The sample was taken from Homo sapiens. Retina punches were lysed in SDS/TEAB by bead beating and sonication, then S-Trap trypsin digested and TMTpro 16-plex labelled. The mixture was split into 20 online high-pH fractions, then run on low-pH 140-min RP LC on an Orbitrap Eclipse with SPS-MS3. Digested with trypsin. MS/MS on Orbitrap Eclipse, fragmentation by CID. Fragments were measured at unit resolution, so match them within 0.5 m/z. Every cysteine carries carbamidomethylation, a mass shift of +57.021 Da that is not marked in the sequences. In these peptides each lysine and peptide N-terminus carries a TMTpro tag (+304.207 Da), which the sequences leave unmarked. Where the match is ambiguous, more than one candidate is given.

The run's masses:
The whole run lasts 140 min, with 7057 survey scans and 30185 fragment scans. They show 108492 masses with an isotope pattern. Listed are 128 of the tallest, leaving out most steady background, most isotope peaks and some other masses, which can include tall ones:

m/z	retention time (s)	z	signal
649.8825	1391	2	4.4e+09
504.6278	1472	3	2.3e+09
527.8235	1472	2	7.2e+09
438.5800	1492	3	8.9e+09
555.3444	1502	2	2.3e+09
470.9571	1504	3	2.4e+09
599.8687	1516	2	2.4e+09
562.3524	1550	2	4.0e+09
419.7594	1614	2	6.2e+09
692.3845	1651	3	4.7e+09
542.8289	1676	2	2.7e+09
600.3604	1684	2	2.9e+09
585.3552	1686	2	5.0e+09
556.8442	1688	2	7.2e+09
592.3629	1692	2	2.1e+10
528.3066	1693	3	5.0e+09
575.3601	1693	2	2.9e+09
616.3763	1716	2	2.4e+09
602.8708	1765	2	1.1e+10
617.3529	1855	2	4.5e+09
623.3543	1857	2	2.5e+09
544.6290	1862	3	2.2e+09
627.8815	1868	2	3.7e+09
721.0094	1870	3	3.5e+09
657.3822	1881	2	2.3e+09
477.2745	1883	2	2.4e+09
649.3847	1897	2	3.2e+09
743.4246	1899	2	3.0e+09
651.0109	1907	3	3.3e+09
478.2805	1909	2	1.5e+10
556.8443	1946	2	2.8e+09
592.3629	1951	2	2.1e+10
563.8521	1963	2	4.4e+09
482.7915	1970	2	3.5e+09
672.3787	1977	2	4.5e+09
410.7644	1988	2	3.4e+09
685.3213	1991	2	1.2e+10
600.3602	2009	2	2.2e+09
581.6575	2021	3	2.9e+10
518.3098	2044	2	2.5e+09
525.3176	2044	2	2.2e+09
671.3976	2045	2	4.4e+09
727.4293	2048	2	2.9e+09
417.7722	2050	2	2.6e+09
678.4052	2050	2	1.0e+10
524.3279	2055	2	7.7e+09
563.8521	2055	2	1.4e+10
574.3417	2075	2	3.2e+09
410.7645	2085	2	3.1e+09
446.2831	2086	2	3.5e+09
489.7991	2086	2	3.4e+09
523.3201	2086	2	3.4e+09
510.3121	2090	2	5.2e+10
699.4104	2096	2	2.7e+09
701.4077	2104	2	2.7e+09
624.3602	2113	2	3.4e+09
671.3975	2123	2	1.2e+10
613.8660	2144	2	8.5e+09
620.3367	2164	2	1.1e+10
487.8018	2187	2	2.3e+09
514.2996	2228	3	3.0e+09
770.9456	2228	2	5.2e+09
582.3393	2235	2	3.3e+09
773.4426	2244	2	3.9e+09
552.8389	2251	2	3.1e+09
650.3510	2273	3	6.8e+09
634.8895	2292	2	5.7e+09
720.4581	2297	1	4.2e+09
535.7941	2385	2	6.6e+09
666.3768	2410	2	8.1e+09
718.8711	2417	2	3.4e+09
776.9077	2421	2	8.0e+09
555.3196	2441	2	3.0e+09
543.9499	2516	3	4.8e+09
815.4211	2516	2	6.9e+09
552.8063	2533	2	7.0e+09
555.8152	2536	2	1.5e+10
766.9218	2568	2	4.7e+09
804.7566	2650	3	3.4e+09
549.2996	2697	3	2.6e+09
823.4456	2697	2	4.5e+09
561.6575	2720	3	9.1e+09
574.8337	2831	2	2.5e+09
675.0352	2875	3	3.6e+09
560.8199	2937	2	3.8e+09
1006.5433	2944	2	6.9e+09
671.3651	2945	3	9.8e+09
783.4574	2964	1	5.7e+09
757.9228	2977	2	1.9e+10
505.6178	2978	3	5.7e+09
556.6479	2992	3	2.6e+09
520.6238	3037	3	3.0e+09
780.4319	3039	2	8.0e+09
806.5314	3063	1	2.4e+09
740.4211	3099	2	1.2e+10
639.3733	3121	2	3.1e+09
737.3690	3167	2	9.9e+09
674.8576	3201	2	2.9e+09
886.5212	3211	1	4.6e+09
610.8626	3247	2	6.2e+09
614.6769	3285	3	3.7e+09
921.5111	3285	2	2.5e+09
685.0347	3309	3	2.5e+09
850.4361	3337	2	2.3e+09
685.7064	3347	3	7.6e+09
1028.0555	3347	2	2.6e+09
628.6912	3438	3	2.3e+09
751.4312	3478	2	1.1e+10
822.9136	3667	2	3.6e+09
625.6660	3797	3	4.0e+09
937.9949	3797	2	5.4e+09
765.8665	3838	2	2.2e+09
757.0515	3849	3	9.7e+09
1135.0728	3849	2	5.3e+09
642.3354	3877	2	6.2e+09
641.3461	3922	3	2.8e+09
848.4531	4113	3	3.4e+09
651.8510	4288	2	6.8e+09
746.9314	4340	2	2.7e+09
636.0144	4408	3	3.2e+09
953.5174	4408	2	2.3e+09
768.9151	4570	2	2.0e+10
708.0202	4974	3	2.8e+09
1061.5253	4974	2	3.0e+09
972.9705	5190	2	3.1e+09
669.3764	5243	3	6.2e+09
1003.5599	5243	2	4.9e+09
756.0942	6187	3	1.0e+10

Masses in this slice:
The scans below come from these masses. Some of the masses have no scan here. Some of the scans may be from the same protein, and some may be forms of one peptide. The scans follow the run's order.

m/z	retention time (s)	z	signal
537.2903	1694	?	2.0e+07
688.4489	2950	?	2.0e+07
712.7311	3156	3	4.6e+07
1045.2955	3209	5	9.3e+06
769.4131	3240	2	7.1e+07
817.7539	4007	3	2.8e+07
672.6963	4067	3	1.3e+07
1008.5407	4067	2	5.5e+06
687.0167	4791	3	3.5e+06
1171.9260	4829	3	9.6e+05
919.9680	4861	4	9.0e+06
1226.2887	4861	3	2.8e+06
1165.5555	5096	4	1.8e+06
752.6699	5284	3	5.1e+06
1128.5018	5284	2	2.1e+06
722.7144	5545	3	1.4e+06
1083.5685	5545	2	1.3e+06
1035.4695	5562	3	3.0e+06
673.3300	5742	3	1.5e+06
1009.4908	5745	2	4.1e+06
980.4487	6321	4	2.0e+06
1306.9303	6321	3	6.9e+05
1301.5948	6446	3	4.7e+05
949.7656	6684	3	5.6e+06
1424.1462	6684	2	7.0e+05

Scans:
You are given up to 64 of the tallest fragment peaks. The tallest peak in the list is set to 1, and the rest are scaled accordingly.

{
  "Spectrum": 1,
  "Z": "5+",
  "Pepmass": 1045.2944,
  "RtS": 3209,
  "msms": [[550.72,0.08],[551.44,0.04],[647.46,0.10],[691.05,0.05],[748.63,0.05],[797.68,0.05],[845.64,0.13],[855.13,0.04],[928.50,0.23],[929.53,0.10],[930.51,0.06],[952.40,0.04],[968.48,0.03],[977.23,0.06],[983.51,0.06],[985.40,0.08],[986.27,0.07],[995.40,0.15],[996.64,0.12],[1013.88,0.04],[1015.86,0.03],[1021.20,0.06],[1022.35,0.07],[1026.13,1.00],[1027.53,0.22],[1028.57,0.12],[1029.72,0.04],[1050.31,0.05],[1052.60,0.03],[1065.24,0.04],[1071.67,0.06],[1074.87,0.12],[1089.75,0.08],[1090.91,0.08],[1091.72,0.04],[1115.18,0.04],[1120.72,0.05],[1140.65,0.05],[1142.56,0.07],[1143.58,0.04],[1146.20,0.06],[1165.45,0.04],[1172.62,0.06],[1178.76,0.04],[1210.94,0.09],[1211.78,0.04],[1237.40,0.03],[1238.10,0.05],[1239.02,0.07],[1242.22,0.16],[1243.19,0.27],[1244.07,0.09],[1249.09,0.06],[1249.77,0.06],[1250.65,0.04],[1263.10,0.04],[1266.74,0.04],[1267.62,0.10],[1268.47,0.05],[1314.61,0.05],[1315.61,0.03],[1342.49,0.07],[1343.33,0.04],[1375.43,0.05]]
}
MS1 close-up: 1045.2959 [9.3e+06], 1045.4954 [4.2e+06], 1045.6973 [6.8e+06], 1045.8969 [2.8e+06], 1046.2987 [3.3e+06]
What it could be:
* YVTKPNS[+79.9663]DDEDDGDEKEDDEEDKDDVPGPSTGGSLR, medium
* YVT[+79.9663]KPNSDDEDDGDEKEDDEEDKDDVPGPSTGGSLR, very low
The peaks do not settle the modification site.
Source protein: Ubiquitin carboxyl-terminal hydrolase 11 (USP11, P51784), if the peptide is right
Peak identities, taking the likeliest candidate: 928.50: y10 | 1027.53: y11 | 1142.56: y12 | 845.64: y14^2 | 1089.75: y18^2 | 995.40: y22^3 | 691.05: b7-H3PO4^2 | 748.63: b8-H3PO4^2 | 985.40: b12-H3PO4^2 | 1071.67: b14-H3PO4^2 | 1026.13: precursor-H3PO4^5 | 929.53: y10+i | 1028.57: y11+i | 1143.58: y12+i

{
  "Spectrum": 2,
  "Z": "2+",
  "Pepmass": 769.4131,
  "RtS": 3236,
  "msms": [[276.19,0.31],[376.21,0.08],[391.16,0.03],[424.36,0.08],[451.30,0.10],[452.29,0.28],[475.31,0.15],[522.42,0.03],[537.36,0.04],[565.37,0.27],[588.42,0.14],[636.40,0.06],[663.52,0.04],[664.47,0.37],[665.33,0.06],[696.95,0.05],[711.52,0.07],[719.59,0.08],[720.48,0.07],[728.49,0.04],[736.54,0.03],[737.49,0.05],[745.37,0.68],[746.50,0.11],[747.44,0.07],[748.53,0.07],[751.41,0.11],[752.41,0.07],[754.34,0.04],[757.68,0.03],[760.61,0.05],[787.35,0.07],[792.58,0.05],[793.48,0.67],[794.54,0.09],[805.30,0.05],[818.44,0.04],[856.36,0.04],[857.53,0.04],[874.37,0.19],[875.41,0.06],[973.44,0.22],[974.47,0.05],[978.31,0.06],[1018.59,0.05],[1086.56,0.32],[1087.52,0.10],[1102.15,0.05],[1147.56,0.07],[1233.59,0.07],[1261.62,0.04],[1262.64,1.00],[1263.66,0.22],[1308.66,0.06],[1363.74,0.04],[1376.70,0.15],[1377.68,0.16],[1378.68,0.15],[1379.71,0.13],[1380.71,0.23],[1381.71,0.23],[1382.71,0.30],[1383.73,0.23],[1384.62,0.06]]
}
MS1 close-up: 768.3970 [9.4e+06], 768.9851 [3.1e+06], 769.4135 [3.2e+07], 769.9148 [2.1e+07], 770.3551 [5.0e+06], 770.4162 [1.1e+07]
What it could be:
* FLVEPQEDTR, high
Source protein: Ubiquitin carboxyl-terminal hydrolase 11 (USP11, P51784)
Peak identities: 276.19: y2 | 391.16: y3 | 745.37: y6 | 874.37: y7 | 973.44: y8 | 1086.56: y9 | 452.29: b1 | 565.37: b2 | 664.47: b3 | 793.48: b4 | 1018.59: b6 | 1147.56: b7 | 1262.64: b8 | 1363.74: b9 | 856.36: y7-H2O | 424.36: a1 | 537.36: a2 | 636.40: a3 | 760.61: precursor-H2O^2 | 665.33: b3+i | 746.50: y6+i | 794.54: b4+i | 875.41: y7+i | 974.47: y8+i | 1087.52: y9+i | 1263.66: b8+i

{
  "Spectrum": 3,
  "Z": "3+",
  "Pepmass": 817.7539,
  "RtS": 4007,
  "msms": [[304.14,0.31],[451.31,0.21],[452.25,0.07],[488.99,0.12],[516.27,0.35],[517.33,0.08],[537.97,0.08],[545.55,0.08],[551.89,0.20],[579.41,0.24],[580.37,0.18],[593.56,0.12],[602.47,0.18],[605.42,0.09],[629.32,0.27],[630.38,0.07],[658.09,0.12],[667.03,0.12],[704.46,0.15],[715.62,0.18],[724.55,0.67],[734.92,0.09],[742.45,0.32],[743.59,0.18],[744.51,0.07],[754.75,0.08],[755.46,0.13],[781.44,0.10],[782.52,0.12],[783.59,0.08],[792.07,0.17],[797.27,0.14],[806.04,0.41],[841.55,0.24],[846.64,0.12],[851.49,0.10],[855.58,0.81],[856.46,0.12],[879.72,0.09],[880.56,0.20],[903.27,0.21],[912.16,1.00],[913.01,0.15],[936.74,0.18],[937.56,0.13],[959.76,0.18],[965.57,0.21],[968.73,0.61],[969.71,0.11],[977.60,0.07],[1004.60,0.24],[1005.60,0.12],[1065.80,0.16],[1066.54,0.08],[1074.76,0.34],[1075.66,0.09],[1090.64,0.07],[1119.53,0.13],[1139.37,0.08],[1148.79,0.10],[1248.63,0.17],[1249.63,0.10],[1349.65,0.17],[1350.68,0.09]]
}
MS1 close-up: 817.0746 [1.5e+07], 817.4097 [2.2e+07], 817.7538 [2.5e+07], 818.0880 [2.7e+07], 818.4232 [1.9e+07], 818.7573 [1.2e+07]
What it could be:
* TQAVFNHTEDYVLLPDER, high
Source protein: Cleavage stimulation factor subunit 1 (CSTF1, Q05048)
Peak identities: 304.14: y2 | 516.27: y4 | 629.32: y5 | 742.45: y6 | 841.55: y7 | 1004.60: y8 | 1119.53: y9 | 1248.63: y10 | 1349.65: y11 | 605.42: b3 | 704.46: b4 | 851.49: b5 | 965.57: b6 | 602.47: b8^2 | 667.03: b9^2 | 724.55: b10^2 | 806.04: b11^2 | 855.58: b12^2 | 912.16: b13^2 | 968.73: b14^2 | 1074.76: b16^2 | 1139.37: b17^2 | 734.92: y12-H2O^2 | 792.07: y13-H2O^2 | 658.09: b9-H2O^2 | 715.62: b10-H2O^2 | 846.64: b12-H2O^2 | 1065.80: b16-H2O^2 | 959.76: y16^2 or b14-H2O^2 | 630.38: y5+i | 743.59: y6+i | 1005.60: y8+i | 1249.63: y10+i | 1350.68: y11+i

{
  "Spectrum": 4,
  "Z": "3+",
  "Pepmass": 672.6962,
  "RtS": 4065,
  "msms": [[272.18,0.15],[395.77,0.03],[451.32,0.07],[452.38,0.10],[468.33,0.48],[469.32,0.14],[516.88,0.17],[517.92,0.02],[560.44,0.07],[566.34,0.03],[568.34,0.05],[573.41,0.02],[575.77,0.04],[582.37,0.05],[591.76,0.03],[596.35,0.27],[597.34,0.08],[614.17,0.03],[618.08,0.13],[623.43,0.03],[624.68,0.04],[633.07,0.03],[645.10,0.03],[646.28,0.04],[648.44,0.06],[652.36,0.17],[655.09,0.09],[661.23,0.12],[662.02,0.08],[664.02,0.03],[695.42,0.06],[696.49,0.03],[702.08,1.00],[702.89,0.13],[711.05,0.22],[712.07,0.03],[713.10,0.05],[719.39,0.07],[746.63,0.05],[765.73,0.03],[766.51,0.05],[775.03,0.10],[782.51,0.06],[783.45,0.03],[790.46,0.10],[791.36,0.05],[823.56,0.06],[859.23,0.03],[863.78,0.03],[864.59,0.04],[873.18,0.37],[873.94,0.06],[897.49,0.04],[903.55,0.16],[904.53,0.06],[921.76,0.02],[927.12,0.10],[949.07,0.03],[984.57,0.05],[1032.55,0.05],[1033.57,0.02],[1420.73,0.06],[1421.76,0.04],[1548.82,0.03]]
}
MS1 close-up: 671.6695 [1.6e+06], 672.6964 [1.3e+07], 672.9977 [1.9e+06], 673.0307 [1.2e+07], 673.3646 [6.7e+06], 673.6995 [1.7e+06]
What it could be:
* EWVAIESDSVQPVPR, high
Source protein: Beta-Ala-His dipeptidase (CNDP1, Q96KN2)
Peak identities: 272.18: y2 | 468.33: y4 | 596.35: y5 | 695.42: y6 | 782.51: y7 | 897.49: y8 | 984.57: y9 | 719.39: b3 | 790.46: b4 | 903.55: b5 | 452.38: b5^2 | 1032.55: b6 | 516.88: b6^2 | 560.44: b7^2 | 618.08: b8^2 | 661.23: b9^2 | 1420.73: b10 | 711.05: b10^2 | 1548.82: b11 | 775.03: b11^2 | 823.56: b12^2 | 873.18: b13^2 | 451.32: y4-NH3 | 652.36: b9-H2O^2 | 702.08: b10-H2O^2 | 469.32: y4+i | 597.34: y5+i | 696.49: y6+i | 783.45: y7+i | 791.36: b4+i | 904.53: b5+i | 1033.57: b6+i | 1421.76: b10+i

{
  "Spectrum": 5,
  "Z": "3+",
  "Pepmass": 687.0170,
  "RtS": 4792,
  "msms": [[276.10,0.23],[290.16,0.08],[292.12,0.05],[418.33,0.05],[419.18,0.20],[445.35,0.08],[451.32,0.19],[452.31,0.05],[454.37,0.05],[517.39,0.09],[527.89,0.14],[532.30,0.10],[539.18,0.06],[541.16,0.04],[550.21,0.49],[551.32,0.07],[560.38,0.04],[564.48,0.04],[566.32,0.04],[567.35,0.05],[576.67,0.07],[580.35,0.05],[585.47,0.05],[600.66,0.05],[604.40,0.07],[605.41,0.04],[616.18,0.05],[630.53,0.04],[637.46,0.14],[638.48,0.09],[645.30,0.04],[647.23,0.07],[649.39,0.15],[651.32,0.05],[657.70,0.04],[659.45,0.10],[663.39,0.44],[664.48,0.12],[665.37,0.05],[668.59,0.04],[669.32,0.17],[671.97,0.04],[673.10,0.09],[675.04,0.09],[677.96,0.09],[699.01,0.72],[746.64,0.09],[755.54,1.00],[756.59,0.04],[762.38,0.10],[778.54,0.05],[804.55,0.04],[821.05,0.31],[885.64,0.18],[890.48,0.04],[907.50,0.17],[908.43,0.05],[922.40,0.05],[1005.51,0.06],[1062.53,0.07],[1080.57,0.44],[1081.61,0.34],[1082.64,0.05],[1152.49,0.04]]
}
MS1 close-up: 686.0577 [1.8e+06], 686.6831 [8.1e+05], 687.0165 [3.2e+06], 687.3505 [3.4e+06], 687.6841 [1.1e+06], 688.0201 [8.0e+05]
What it could be:
* LVSSSEFDQVLMEDR, high
Source protein: Guanine nucleotide-binding protein subunit alpha-13 (GNA13, Q14344)
Peak identities: 290.16: y2 | 419.18: y3 | 550.21: y4 | 276.10: y4^2 | 663.39: y5 | 762.38: y6 | 890.48: y7 | 1005.51: y8 | 1152.49: y9 | 418.33: b1 | 517.39: b2 | 604.40: b3 | 778.54: b5 | 907.50: b6 | 527.89: b7^2 | 585.47: b8^2 | 649.39: b9^2 | 699.01: b10^2 | 755.54: b11^2 | 821.05: b12^2 | 885.64: b13^2 | 532.30: y4-H2O | 645.30: y5-H2O | 746.64: b11-H2O^2 | 551.32: y4+i | 664.48: y5+i | 908.43: b6+i

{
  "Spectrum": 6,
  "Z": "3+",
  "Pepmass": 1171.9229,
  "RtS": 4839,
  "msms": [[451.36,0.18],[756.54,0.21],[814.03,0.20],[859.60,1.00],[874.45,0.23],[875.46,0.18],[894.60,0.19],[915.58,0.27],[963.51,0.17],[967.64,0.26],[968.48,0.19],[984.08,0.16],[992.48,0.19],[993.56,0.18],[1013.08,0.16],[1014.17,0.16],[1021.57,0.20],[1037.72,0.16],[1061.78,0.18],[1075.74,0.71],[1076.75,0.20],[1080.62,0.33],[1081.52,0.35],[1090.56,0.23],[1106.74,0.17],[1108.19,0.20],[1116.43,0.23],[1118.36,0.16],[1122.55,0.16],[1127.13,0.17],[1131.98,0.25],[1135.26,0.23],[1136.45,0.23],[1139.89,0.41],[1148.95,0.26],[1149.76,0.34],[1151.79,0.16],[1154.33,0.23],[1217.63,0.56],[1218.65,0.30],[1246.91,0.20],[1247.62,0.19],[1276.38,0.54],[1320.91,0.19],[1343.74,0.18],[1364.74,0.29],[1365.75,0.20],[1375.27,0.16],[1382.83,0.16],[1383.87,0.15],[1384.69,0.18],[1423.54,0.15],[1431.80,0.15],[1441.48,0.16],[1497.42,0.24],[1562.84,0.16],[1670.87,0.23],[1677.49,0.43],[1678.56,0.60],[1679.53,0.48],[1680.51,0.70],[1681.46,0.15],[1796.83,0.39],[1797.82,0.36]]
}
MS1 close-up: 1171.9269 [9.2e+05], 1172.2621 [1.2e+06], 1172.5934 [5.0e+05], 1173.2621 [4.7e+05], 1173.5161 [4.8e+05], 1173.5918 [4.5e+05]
What it could be:
* SELISEGRPVETDSESEFPVFPTALTSER, fairly high
Source protein: Rho GTPase-activating protein 21 (ARHGAP21, Q5T5U3)
Peak identities: 874.45: y8 | 1021.57: y9 | 1217.63: y11 | 1364.74: y12 | 1796.83: y16 | 1276.38: y23^2 | 1497.42: y27^2 | 963.51: b6 | 859.60: b13^2 | 967.64: b15^2 | 1075.74: b17^2 | 1148.95: b18^2 | 1320.91: b21^2 | 1375.27: y25-H2O^2 | 1431.80: y26-H2O^2 | 1247.62: y22^2 or b20^2 | 1218.65: y11+i | 1365.75: y12+i | 1797.82: y16+i

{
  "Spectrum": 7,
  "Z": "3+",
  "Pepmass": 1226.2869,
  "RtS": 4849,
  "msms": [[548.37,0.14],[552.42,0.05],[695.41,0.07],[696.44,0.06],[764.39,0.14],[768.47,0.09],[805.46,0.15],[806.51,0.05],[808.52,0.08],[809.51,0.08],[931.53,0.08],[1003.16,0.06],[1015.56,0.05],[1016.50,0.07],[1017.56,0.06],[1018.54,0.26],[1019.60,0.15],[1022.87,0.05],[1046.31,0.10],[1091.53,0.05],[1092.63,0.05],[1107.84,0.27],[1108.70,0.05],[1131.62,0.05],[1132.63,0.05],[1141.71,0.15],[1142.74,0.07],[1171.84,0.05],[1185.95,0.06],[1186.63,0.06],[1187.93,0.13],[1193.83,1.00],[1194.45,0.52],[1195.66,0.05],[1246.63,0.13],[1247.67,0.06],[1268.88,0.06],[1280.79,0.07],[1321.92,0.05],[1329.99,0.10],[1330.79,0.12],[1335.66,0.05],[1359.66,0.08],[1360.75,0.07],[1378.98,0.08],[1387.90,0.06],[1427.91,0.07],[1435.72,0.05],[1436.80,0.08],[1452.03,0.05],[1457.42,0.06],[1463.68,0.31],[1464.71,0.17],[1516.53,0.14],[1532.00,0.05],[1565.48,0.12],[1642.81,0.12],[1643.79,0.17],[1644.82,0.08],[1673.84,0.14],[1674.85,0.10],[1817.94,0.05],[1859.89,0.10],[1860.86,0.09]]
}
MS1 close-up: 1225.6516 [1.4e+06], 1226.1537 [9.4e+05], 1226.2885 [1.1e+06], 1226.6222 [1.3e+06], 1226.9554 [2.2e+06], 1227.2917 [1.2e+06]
What it could be:
* EQTTPSEEEQPISVNACLIDISYSETK, fairly high
Source protein: Rho GTPase-activating protein 21 (ARHGAP21, Q5T5U3)
Peak identities: 552.42: y2 | 768.47: y4 | 931.53: y5 | 1018.54: y6 | 1131.62: y7 | 1246.63: y8 | 1359.66: y9 | 1817.94: y13 | 1107.84: y17^2 | 1171.84: y18^2 | 1457.42: y23^2 | 764.39: b4 | 1335.66: b9 | 1463.68: b10 | 1673.84: b12 | 1859.89: b14 | 1329.99: b21^2 | 1435.72: a10 | 1019.60: y6+i | 1247.67: y8+i | 1360.75: y9+i | 1464.71: b10+i | 1674.85: b12+i | 1860.86: b14+i

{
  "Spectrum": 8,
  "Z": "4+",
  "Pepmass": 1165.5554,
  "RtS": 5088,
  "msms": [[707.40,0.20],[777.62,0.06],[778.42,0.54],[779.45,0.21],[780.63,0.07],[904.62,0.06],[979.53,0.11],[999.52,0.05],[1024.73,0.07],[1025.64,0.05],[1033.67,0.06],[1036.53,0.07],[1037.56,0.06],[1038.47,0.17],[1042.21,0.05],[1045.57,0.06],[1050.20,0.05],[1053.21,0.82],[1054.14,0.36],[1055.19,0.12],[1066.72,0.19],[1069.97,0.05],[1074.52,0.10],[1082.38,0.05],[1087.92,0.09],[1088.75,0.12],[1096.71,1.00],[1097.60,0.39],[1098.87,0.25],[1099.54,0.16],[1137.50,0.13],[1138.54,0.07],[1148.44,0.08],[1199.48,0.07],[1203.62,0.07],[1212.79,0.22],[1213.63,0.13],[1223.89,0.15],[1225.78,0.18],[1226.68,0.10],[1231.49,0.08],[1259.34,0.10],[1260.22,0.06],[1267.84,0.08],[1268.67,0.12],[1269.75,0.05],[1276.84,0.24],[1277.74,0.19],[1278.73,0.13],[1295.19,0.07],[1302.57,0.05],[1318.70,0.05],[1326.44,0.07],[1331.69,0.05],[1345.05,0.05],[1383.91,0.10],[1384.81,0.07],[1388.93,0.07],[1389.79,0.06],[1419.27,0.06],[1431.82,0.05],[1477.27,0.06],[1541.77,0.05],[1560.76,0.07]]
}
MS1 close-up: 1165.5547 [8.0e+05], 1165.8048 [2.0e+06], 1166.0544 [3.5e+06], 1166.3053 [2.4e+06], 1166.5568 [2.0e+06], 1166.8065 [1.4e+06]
What it could be:
* SDTVAPGTGIDLEFDADVQTMSPEASEYETCYVTSHK, fairly high
Source protein: Cleavage stimulation factor subunit 1 (CSTF1, Q05048)
Peak identities: 1038.47: y6 | 1053.21: y15^2 | 1096.71: y16^2 | 1212.79: y18^2 | 1276.84: y19^2 | 1383.91: y21^2 | 1419.27: y22^2 | 707.40: b4 | 778.42: b5 | 1033.67: b8 | 1318.70: b11 | 1431.82: b12 | 1560.76: b13 | 1225.78: b21-H2O^2 | 779.45: b5+i

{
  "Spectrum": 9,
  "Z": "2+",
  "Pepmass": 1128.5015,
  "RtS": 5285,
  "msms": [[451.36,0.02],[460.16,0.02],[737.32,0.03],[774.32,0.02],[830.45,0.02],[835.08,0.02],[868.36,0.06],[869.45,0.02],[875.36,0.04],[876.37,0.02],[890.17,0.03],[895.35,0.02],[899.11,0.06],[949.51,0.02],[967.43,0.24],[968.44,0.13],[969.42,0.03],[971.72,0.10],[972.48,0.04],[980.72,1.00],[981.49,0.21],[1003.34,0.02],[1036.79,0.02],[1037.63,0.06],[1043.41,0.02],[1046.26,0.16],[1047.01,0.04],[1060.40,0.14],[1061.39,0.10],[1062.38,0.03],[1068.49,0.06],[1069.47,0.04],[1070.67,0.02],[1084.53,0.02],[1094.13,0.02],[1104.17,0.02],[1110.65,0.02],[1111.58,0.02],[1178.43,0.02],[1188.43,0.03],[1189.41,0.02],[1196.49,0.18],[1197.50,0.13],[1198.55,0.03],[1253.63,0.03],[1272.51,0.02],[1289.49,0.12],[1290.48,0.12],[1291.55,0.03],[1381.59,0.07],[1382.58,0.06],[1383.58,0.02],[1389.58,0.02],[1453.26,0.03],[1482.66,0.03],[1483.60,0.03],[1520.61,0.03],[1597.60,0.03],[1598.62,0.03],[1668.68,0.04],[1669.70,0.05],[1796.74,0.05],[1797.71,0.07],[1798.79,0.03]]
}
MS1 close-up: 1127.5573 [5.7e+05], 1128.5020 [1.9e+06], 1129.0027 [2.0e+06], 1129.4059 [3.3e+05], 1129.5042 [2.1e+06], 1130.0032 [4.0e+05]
What it could be:
* DMGEMVTQGQTDAQYMF, high
Source protein: Spectrin beta chain, non-erythrocytic 1 (SPTBN1, Q01082)
Peak identities: 460.16: y3 | 774.32: y6 | 875.36: y7 | 1003.34: y8 | 1060.40: y9 | 1188.43: y10 | 1289.49: y11 | 737.32: b4 | 868.36: b5 | 967.43: b6 | 1068.49: b7 | 1196.49: b8 | 1253.63: b9 | 1381.59: b10 | 1482.66: b11 | 1597.60: b12 | 1668.68: b13 | 1796.74: b14 | 1043.41: y9-NH3 | 1272.51: y11-NH3 | 1178.43: b8-H2O | 869.45: b5+i | 876.37: y7+i | 968.44: b6+i | 1061.39: y9+i | 1069.47: b7+i | 1189.41: y10+i | 1197.50: b8+i | 1382.58: b10+i | 1483.60: b11+i | 1598.62: b12+i | 1669.70: b13+i

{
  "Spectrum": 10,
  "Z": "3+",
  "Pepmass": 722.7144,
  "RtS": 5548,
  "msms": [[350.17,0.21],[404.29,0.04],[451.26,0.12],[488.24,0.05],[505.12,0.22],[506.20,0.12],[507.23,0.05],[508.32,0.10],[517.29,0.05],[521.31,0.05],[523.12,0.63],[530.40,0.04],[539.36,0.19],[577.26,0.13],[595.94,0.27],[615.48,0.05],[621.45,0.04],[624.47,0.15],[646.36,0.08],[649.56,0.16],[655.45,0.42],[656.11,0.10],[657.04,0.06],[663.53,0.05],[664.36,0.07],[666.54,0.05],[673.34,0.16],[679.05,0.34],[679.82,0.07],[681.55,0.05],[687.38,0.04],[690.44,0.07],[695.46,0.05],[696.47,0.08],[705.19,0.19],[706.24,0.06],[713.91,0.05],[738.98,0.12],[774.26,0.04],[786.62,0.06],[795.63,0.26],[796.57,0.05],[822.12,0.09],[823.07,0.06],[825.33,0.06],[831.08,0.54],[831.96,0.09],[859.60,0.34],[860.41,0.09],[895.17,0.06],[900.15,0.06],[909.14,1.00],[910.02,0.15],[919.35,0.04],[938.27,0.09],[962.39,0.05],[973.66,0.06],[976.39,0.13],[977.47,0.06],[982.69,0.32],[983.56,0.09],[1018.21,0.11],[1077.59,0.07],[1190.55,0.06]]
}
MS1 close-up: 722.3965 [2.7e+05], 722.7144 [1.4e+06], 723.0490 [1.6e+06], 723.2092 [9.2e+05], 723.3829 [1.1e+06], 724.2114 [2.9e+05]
What it could be:
* VIESTQDLGNDLAGVM[+15.9949]AL, fairly high
Source protein: Spectrin beta chain, non-erythrocytic 1 (SPTBN1, Q01082)
Peak identities: 350.17: y3 | 577.26: y6 | 690.44: y7 | 919.35: y9 | 976.39: y10 | 404.29: b1 | 517.29: b2 | 646.36: b3 | 962.39: b6 | 1077.59: b7 | 539.36: b7^2 | 1190.55: b8 | 595.94: b8^2 | 624.47: b9^2 | 681.55: b10^2 | 738.98: b11^2 | 795.63: b12^2 | 831.08: b13^2 | 859.60: b14^2 | 909.14: b15^2 | 982.69: b16^2 | 1018.21: b17^2 | 488.24: y5-H2O | 822.12: b13-H2O^2 | 977.47: y10+i

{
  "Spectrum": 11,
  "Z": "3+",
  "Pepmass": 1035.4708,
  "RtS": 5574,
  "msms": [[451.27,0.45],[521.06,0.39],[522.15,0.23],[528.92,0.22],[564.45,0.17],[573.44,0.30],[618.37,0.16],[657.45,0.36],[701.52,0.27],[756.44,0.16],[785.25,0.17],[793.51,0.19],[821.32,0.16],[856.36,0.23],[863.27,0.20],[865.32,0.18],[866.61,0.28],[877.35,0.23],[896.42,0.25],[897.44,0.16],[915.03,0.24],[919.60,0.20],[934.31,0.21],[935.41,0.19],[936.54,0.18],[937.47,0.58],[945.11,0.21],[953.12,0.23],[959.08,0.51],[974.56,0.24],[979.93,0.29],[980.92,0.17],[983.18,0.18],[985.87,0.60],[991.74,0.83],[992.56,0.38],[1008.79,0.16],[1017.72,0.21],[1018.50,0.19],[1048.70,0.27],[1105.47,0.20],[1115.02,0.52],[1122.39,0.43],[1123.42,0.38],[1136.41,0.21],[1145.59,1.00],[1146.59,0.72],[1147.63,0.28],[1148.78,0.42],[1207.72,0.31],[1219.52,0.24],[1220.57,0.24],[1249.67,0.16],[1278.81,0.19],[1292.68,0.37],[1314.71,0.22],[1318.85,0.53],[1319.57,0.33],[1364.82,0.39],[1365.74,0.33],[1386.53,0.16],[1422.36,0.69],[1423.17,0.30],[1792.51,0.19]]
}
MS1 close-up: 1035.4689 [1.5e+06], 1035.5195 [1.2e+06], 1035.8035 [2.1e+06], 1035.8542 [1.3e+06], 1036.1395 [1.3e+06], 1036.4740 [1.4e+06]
What it could be:
* LLSPAGSSGAPASPACSS[+79.9663]PPSSEFMDVN, very low
* LLSPAGSSGAPAS[+79.9663]PACSSPPSSEFMDVN, very low
* LLSPAGSSGAPASPACS[+79.9663]SPPSSEFMDVN, very low
The peaks do not settle the modification site.
Source protein: Ubiquitin carboxyl-terminal hydrolase 11 (USP11, P51784), if the peptide is right
Peak identities, taking the likeliest candidate: 1122.39: y10 | 618.37: b3 | 1017.72: b8 | 1145.59: b10 | 573.44: b10^2 | 785.25: b15^2 | 865.32: b16^2 | 1105.47: y10-NH3 | 983.18: b18-H2O^2 | 991.74: b19-H3PO4^2 or b18^2 | 1123.42: y10+i | 1146.59: b10+i

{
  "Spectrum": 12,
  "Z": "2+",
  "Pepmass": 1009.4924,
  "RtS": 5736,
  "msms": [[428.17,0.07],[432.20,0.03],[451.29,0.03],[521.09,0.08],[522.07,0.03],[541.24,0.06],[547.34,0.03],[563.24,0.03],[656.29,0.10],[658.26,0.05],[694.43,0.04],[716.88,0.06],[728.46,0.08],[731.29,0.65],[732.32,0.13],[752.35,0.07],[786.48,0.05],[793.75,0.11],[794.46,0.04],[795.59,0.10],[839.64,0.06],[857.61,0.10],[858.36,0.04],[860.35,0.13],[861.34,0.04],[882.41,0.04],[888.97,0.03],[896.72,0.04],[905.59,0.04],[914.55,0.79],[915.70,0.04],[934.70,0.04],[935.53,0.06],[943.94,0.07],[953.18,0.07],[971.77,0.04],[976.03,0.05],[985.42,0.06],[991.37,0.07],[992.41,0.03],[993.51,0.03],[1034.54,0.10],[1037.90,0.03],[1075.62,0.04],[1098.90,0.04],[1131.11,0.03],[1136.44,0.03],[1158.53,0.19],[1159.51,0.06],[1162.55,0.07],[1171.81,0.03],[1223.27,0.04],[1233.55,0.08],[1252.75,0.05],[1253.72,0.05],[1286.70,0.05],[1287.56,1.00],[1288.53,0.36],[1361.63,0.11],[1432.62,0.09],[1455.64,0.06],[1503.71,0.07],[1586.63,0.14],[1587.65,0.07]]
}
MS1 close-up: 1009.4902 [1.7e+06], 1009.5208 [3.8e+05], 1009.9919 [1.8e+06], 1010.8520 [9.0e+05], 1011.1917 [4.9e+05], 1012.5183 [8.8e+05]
What it could be:
* ELFTSEFEPAMQIDG, high
Source protein: Nuclear receptor ROR-alpha (RORA, P35398)
Peak identities: 432.20: y4 | 563.24: y5 | 731.29: y7 | 860.35: y8 | 1136.44: y10 | 547.34: b2 | 694.43: b3 | 795.59: b4 | 882.41: b5 | 1158.53: b7 | 1287.56: b8 | 1455.64: b10 | 1586.63: b11 | 732.32: y7+i | 861.34: y8+i | 1159.51: b7+i | 1288.53: b8+i | 1587.65: b11+i

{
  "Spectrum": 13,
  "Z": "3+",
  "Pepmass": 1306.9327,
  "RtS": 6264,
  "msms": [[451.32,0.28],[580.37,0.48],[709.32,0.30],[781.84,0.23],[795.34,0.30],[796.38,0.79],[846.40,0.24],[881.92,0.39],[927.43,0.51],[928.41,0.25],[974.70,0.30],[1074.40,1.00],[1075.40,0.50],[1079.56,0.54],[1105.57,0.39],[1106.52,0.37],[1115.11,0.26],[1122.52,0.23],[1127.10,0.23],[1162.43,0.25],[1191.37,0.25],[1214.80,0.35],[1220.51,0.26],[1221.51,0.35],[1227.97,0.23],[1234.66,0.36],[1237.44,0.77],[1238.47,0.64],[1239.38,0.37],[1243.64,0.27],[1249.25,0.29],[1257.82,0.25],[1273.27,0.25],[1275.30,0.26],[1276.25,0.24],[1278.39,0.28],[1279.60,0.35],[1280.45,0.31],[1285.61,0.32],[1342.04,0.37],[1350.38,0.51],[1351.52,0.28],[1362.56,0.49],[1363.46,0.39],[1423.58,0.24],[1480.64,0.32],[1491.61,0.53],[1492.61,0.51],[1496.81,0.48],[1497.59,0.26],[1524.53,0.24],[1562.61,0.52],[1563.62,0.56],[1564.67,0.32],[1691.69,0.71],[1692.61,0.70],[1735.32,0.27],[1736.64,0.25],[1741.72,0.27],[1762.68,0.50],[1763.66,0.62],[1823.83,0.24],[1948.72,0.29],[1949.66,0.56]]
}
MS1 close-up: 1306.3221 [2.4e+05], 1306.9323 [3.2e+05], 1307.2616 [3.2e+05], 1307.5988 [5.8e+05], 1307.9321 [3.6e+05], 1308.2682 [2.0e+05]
What it could be:
* AQQYYFDAAEAEAWM[+15.9949]SEQELYM[+15.9949]MSEEK, fairly high
Source protein: Spectrin beta chain, non-erythrocytic 1 (SPTBN1, Q01082)
Peak identities: 451.32: y1 | 580.37: y2 | 709.32: y3 | 796.38: y4 | 927.43: y5 | 1074.40: y6 | 1237.44: y7 | 1736.64: y11 | 1823.83: y12 | 1214.80: y17^2 | 795.34: b4 | 1105.57: b6 | 1362.56: b9 | 1491.61: b10 | 781.84: b11^2 | 1691.69: b12 | 846.40: b12^2 | 1762.68: b13 | 881.92: b13^2 | 1948.72: b14 | 974.70: b14^2 | 1342.04: b20^2 | 1423.58: b21^2 | 1496.81: b22^2 | 1220.51: b7 or b18^2 | 1350.38: y20^2 or y8 | 1562.61: b11 or y23^2 | 928.41: y5+i | 1075.40: y6+i | 1238.47: y7+i | 1363.46: b9+i | 1492.61: b10+i | 1692.61: b12+i

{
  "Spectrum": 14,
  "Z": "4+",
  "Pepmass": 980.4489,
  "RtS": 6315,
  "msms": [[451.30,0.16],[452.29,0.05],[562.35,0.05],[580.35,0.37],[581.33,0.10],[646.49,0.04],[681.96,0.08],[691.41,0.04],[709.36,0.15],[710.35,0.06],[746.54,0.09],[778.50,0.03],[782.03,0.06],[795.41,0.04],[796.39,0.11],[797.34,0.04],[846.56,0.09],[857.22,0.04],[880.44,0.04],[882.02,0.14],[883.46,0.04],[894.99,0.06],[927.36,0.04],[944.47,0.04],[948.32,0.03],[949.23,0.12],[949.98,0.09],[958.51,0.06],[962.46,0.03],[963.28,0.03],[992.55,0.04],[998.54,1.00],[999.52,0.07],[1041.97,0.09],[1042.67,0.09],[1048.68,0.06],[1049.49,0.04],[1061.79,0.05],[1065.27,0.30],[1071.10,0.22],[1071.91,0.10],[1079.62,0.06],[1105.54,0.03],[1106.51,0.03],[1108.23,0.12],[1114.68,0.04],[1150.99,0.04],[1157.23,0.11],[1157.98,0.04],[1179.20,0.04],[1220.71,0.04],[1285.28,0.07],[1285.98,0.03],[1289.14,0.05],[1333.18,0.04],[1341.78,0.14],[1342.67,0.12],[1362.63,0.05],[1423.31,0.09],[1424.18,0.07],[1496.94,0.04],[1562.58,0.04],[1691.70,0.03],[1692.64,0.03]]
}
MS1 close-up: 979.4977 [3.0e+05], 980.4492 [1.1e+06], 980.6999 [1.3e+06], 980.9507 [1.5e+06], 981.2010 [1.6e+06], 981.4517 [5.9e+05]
Same neutral mass as scan 13, in a different charge state. The peaks in common include that scan's b13^2, b20^2, b21^2, y1, y2, y3, y4 and y5.
What it could be:
* AQQYYFDAAEAEAWM[+15.9949]SEQELYM[+15.9949]MSEEK, medium
* AQQYYFDAAEAEAWM[+15.9949]SEQELYMM[+15.9949]SEEK, very low
The peaks do not settle the modification site.
Source protein: Spectrin beta chain, non-erythrocytic 1 (SPTBN1, Q01082)
Peak identities, taking the likeliest candidate: 451.30: y1 | 580.35: y2 | 709.36: y3 | 796.39: y4 | 927.36: y5 | 1114.68: y15^2 | 1179.20: y16^2 | 795.41: b4 | 958.51: b5 | 1105.54: b6 | 1362.63: b9 | 746.54: b10^2 | 1691.70: b12 | 846.56: b12^2 | 882.02: b13^2 | 1048.68: b15^2 | 1285.28: b19^2 | 1341.78: b20^2 | 1423.31: b21^2 | 562.35: y2-H2O | 691.41: y3-H2O | 452.29: y1+i | 581.33: y2+i | 710.35: y3+i | 797.34: y4+i | 1692.64: b12+i

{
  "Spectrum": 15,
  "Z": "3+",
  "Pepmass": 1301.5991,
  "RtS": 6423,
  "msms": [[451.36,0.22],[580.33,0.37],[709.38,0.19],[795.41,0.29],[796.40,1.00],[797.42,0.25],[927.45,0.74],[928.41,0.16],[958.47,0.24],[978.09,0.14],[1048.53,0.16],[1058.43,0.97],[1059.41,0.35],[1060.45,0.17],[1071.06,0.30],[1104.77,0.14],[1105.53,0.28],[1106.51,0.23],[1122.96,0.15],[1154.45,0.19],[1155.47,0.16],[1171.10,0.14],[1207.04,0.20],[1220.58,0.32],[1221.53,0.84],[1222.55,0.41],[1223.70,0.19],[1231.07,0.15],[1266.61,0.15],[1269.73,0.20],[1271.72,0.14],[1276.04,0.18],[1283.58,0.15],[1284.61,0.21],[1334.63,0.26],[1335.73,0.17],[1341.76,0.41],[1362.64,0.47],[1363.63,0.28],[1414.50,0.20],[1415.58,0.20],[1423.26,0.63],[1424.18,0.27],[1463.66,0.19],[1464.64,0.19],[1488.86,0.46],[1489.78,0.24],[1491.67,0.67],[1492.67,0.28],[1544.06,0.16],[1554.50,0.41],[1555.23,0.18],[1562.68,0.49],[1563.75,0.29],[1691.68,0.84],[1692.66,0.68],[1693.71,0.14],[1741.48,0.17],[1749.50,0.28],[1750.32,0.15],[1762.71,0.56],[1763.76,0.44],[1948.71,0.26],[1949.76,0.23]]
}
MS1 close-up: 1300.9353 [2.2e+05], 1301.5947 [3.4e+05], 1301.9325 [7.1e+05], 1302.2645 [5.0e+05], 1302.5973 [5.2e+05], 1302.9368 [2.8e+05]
Relative to scan 13, the neutral mass is about 16.00 Da lighter. The peaks in common include that scan's b13, b20^2, b21^2, y1, y2, y3, y4 and y5. Shifted by that mass, divided by the ion's charge: scan 13's b22^2 to 1488.86, y6 to 1058.43, y7 to 1221.53, y17^2 to 1207.04.
What it could be:
* AQQYYFDAAEAEAWM[+15.9949]SEQELYMMSEEK, high
Source protein: Spectrin beta chain, non-erythrocytic 1 (SPTBN1, Q01082)
Peak identities: 451.36: y1 | 580.33: y2 | 709.38: y3 | 796.40: y4 | 927.45: y5 | 1058.43: y6 | 1221.53: y7 | 1334.63: y8 | 1463.66: y9 | 978.09: y13^2 | 1071.06: y14^2 | 1171.10: y16^2 | 1207.04: y17^2 | 795.41: b4 | 958.47: b5 | 1105.53: b6 | 1362.64: b9 | 1491.67: b10 | 1562.68: b11 | 1691.68: b12 | 1762.71: b13 | 1048.53: b15^2 | 1341.76: b20^2 | 1423.26: b21^2 | 1488.86: b22^2 | 1276.04: b19-H2O^2 | 1220.58: b7 or b18^2 | 1554.50: y23^2 or b23^2 | 797.42: y4+i | 928.41: y5+i | 1059.41: y6+i | 1222.55: y7+i | 1335.73: y8+i | 1363.63: b9+i | 1464.64: y9+i | 1492.67: b10+i | 1563.75: b11+i | 1692.66: b12+i | 1763.76: b13+i

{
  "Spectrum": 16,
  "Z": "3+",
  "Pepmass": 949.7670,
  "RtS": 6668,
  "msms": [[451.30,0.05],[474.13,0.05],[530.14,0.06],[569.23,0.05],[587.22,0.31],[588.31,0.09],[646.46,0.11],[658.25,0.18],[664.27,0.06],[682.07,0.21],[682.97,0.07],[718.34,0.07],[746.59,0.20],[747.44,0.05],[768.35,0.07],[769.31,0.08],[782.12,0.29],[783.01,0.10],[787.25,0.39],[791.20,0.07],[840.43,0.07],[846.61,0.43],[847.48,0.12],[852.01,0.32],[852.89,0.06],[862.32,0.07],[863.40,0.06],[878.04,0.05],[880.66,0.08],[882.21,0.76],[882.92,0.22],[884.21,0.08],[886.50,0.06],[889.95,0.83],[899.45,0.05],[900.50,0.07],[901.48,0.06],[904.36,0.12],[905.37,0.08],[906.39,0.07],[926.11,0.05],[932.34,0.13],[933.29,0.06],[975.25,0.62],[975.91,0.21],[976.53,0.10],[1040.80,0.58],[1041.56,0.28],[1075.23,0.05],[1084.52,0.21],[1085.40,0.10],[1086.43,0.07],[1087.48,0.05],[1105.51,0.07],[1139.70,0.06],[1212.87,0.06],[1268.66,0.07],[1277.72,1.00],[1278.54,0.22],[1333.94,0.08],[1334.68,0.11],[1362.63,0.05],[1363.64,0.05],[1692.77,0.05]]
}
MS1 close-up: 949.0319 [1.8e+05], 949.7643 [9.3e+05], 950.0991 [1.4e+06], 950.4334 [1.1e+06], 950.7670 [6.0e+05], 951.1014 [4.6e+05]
Compared with scan 13, the neutral mass is about 1071.50 Da lighter. Recurring here: scan 13's b6, b9, b11^2, b12^2 and b13^2.
What it could be:
* AQQYYFDAAEAEAWMSEQELY, fairly high
Source protein: Spectrin beta chain, non-erythrocytic 1 (SPTBN1, Q01082)
Peak identities: 768.35: y6 | 899.45: y7 | 1105.51: b6 | 646.46: b8^2 | 1362.63: b9 | 682.07: b9^2 | 746.59: b10^2 | 782.12: b11^2 | 846.61: b12^2 | 882.21: b13^2 | 975.25: b14^2 | 1040.80: b15^2 | 664.27: y5-NH3 | 1075.23: b16-H2O^2 | 1334.68: a9

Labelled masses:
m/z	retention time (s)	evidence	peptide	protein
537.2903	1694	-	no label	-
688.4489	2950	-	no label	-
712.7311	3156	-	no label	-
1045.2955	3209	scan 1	YVTKPNS[+79.9663]DDEDDGDEKEDDEEDKDDVPGPSTGGSLR (uncertain)	USP11, if the peptide is right
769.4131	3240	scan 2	FLVEPQEDTR	USP11
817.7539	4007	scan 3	TQAVFNHTEDYVLLPDER	CSTF1
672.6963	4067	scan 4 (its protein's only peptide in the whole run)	EWVAIESDSVQPVPR	CNDP1 (rests on one peptide)
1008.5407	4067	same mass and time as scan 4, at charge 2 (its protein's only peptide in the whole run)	EWVAIESDSVQPVPR	CNDP1 (rests on one peptide)
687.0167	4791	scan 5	LVSSSEFDQVLMEDR	GNA13
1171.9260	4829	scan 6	SELISEGRPVETDSESEFPVFPTALTSER	ARHGAP21
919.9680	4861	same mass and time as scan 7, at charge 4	EQTTPSEEEQPISVNACLIDISYSETK	ARHGAP21
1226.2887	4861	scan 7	EQTTPSEEEQPISVNACLIDISYSETK	ARHGAP21
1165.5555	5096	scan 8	SDTVAPGTGIDLEFDADVQTMSPEASEYETCYVTSHK	CSTF1
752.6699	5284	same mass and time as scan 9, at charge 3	DMGEMVTQGQTDAQYMF	SPTBN1
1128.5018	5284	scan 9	DMGEMVTQGQTDAQYMF	SPTBN1
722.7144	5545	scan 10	VIESTQDLGNDLAGVM[+15.9949]AL	SPTBN1
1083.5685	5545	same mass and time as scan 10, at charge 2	VIESTQDLGNDLAGVM[+15.9949]AL	SPTBN1
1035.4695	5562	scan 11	LLSPAGSSGAPASPACSS[+79.9663]PPSSEFMDVN (only a guess)	USP11, if the peptide is right
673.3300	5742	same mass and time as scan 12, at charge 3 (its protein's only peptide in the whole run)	ELFTSEFEPAMQIDG	RORA (rests on one peptide)
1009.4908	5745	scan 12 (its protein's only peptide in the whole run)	ELFTSEFEPAMQIDG	RORA (rests on one peptide)
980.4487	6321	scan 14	AQQYYFDAAEAEAWM[+15.9949]SEQELYM[+15.9949]MSEEK (site uncertain)	SPTBN1
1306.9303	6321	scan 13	AQQYYFDAAEAEAWM[+15.9949]SEQELYM[+15.9949]MSEEK	SPTBN1
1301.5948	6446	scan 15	AQQYYFDAAEAEAWM[+15.9949]SEQELYMMSEEK	SPTBN1
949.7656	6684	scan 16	AQQYYFDAAEAEAWMSEQELY	SPTBN1
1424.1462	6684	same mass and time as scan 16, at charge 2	AQQYYFDAAEAEAWMSEQELY	SPTBN1

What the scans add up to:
- Scans 3 and 8: 2 peptides of Cleavage stimulation factor subunit 1 (CSTF1, Q05048). These scans cover residues 72-108 and 357-374 of its 431 residues.
- Scans 6 and 7: 2 peptides of Rho GTPase-activating protein 21 (ARHGAP21, Q5T5U3). These scans cover residues 978-1004 and 1624-1652 of its 1958 residues.
- Scans 9, 10, 13, 14, 15 and 16: 4 peptides of Spectrin beta chain, non-erythrocytic 1 (SPTBN1, Q01082). These scans cover residues 977-994, 1123-1139 and 1594-1620 of its 2364 residues.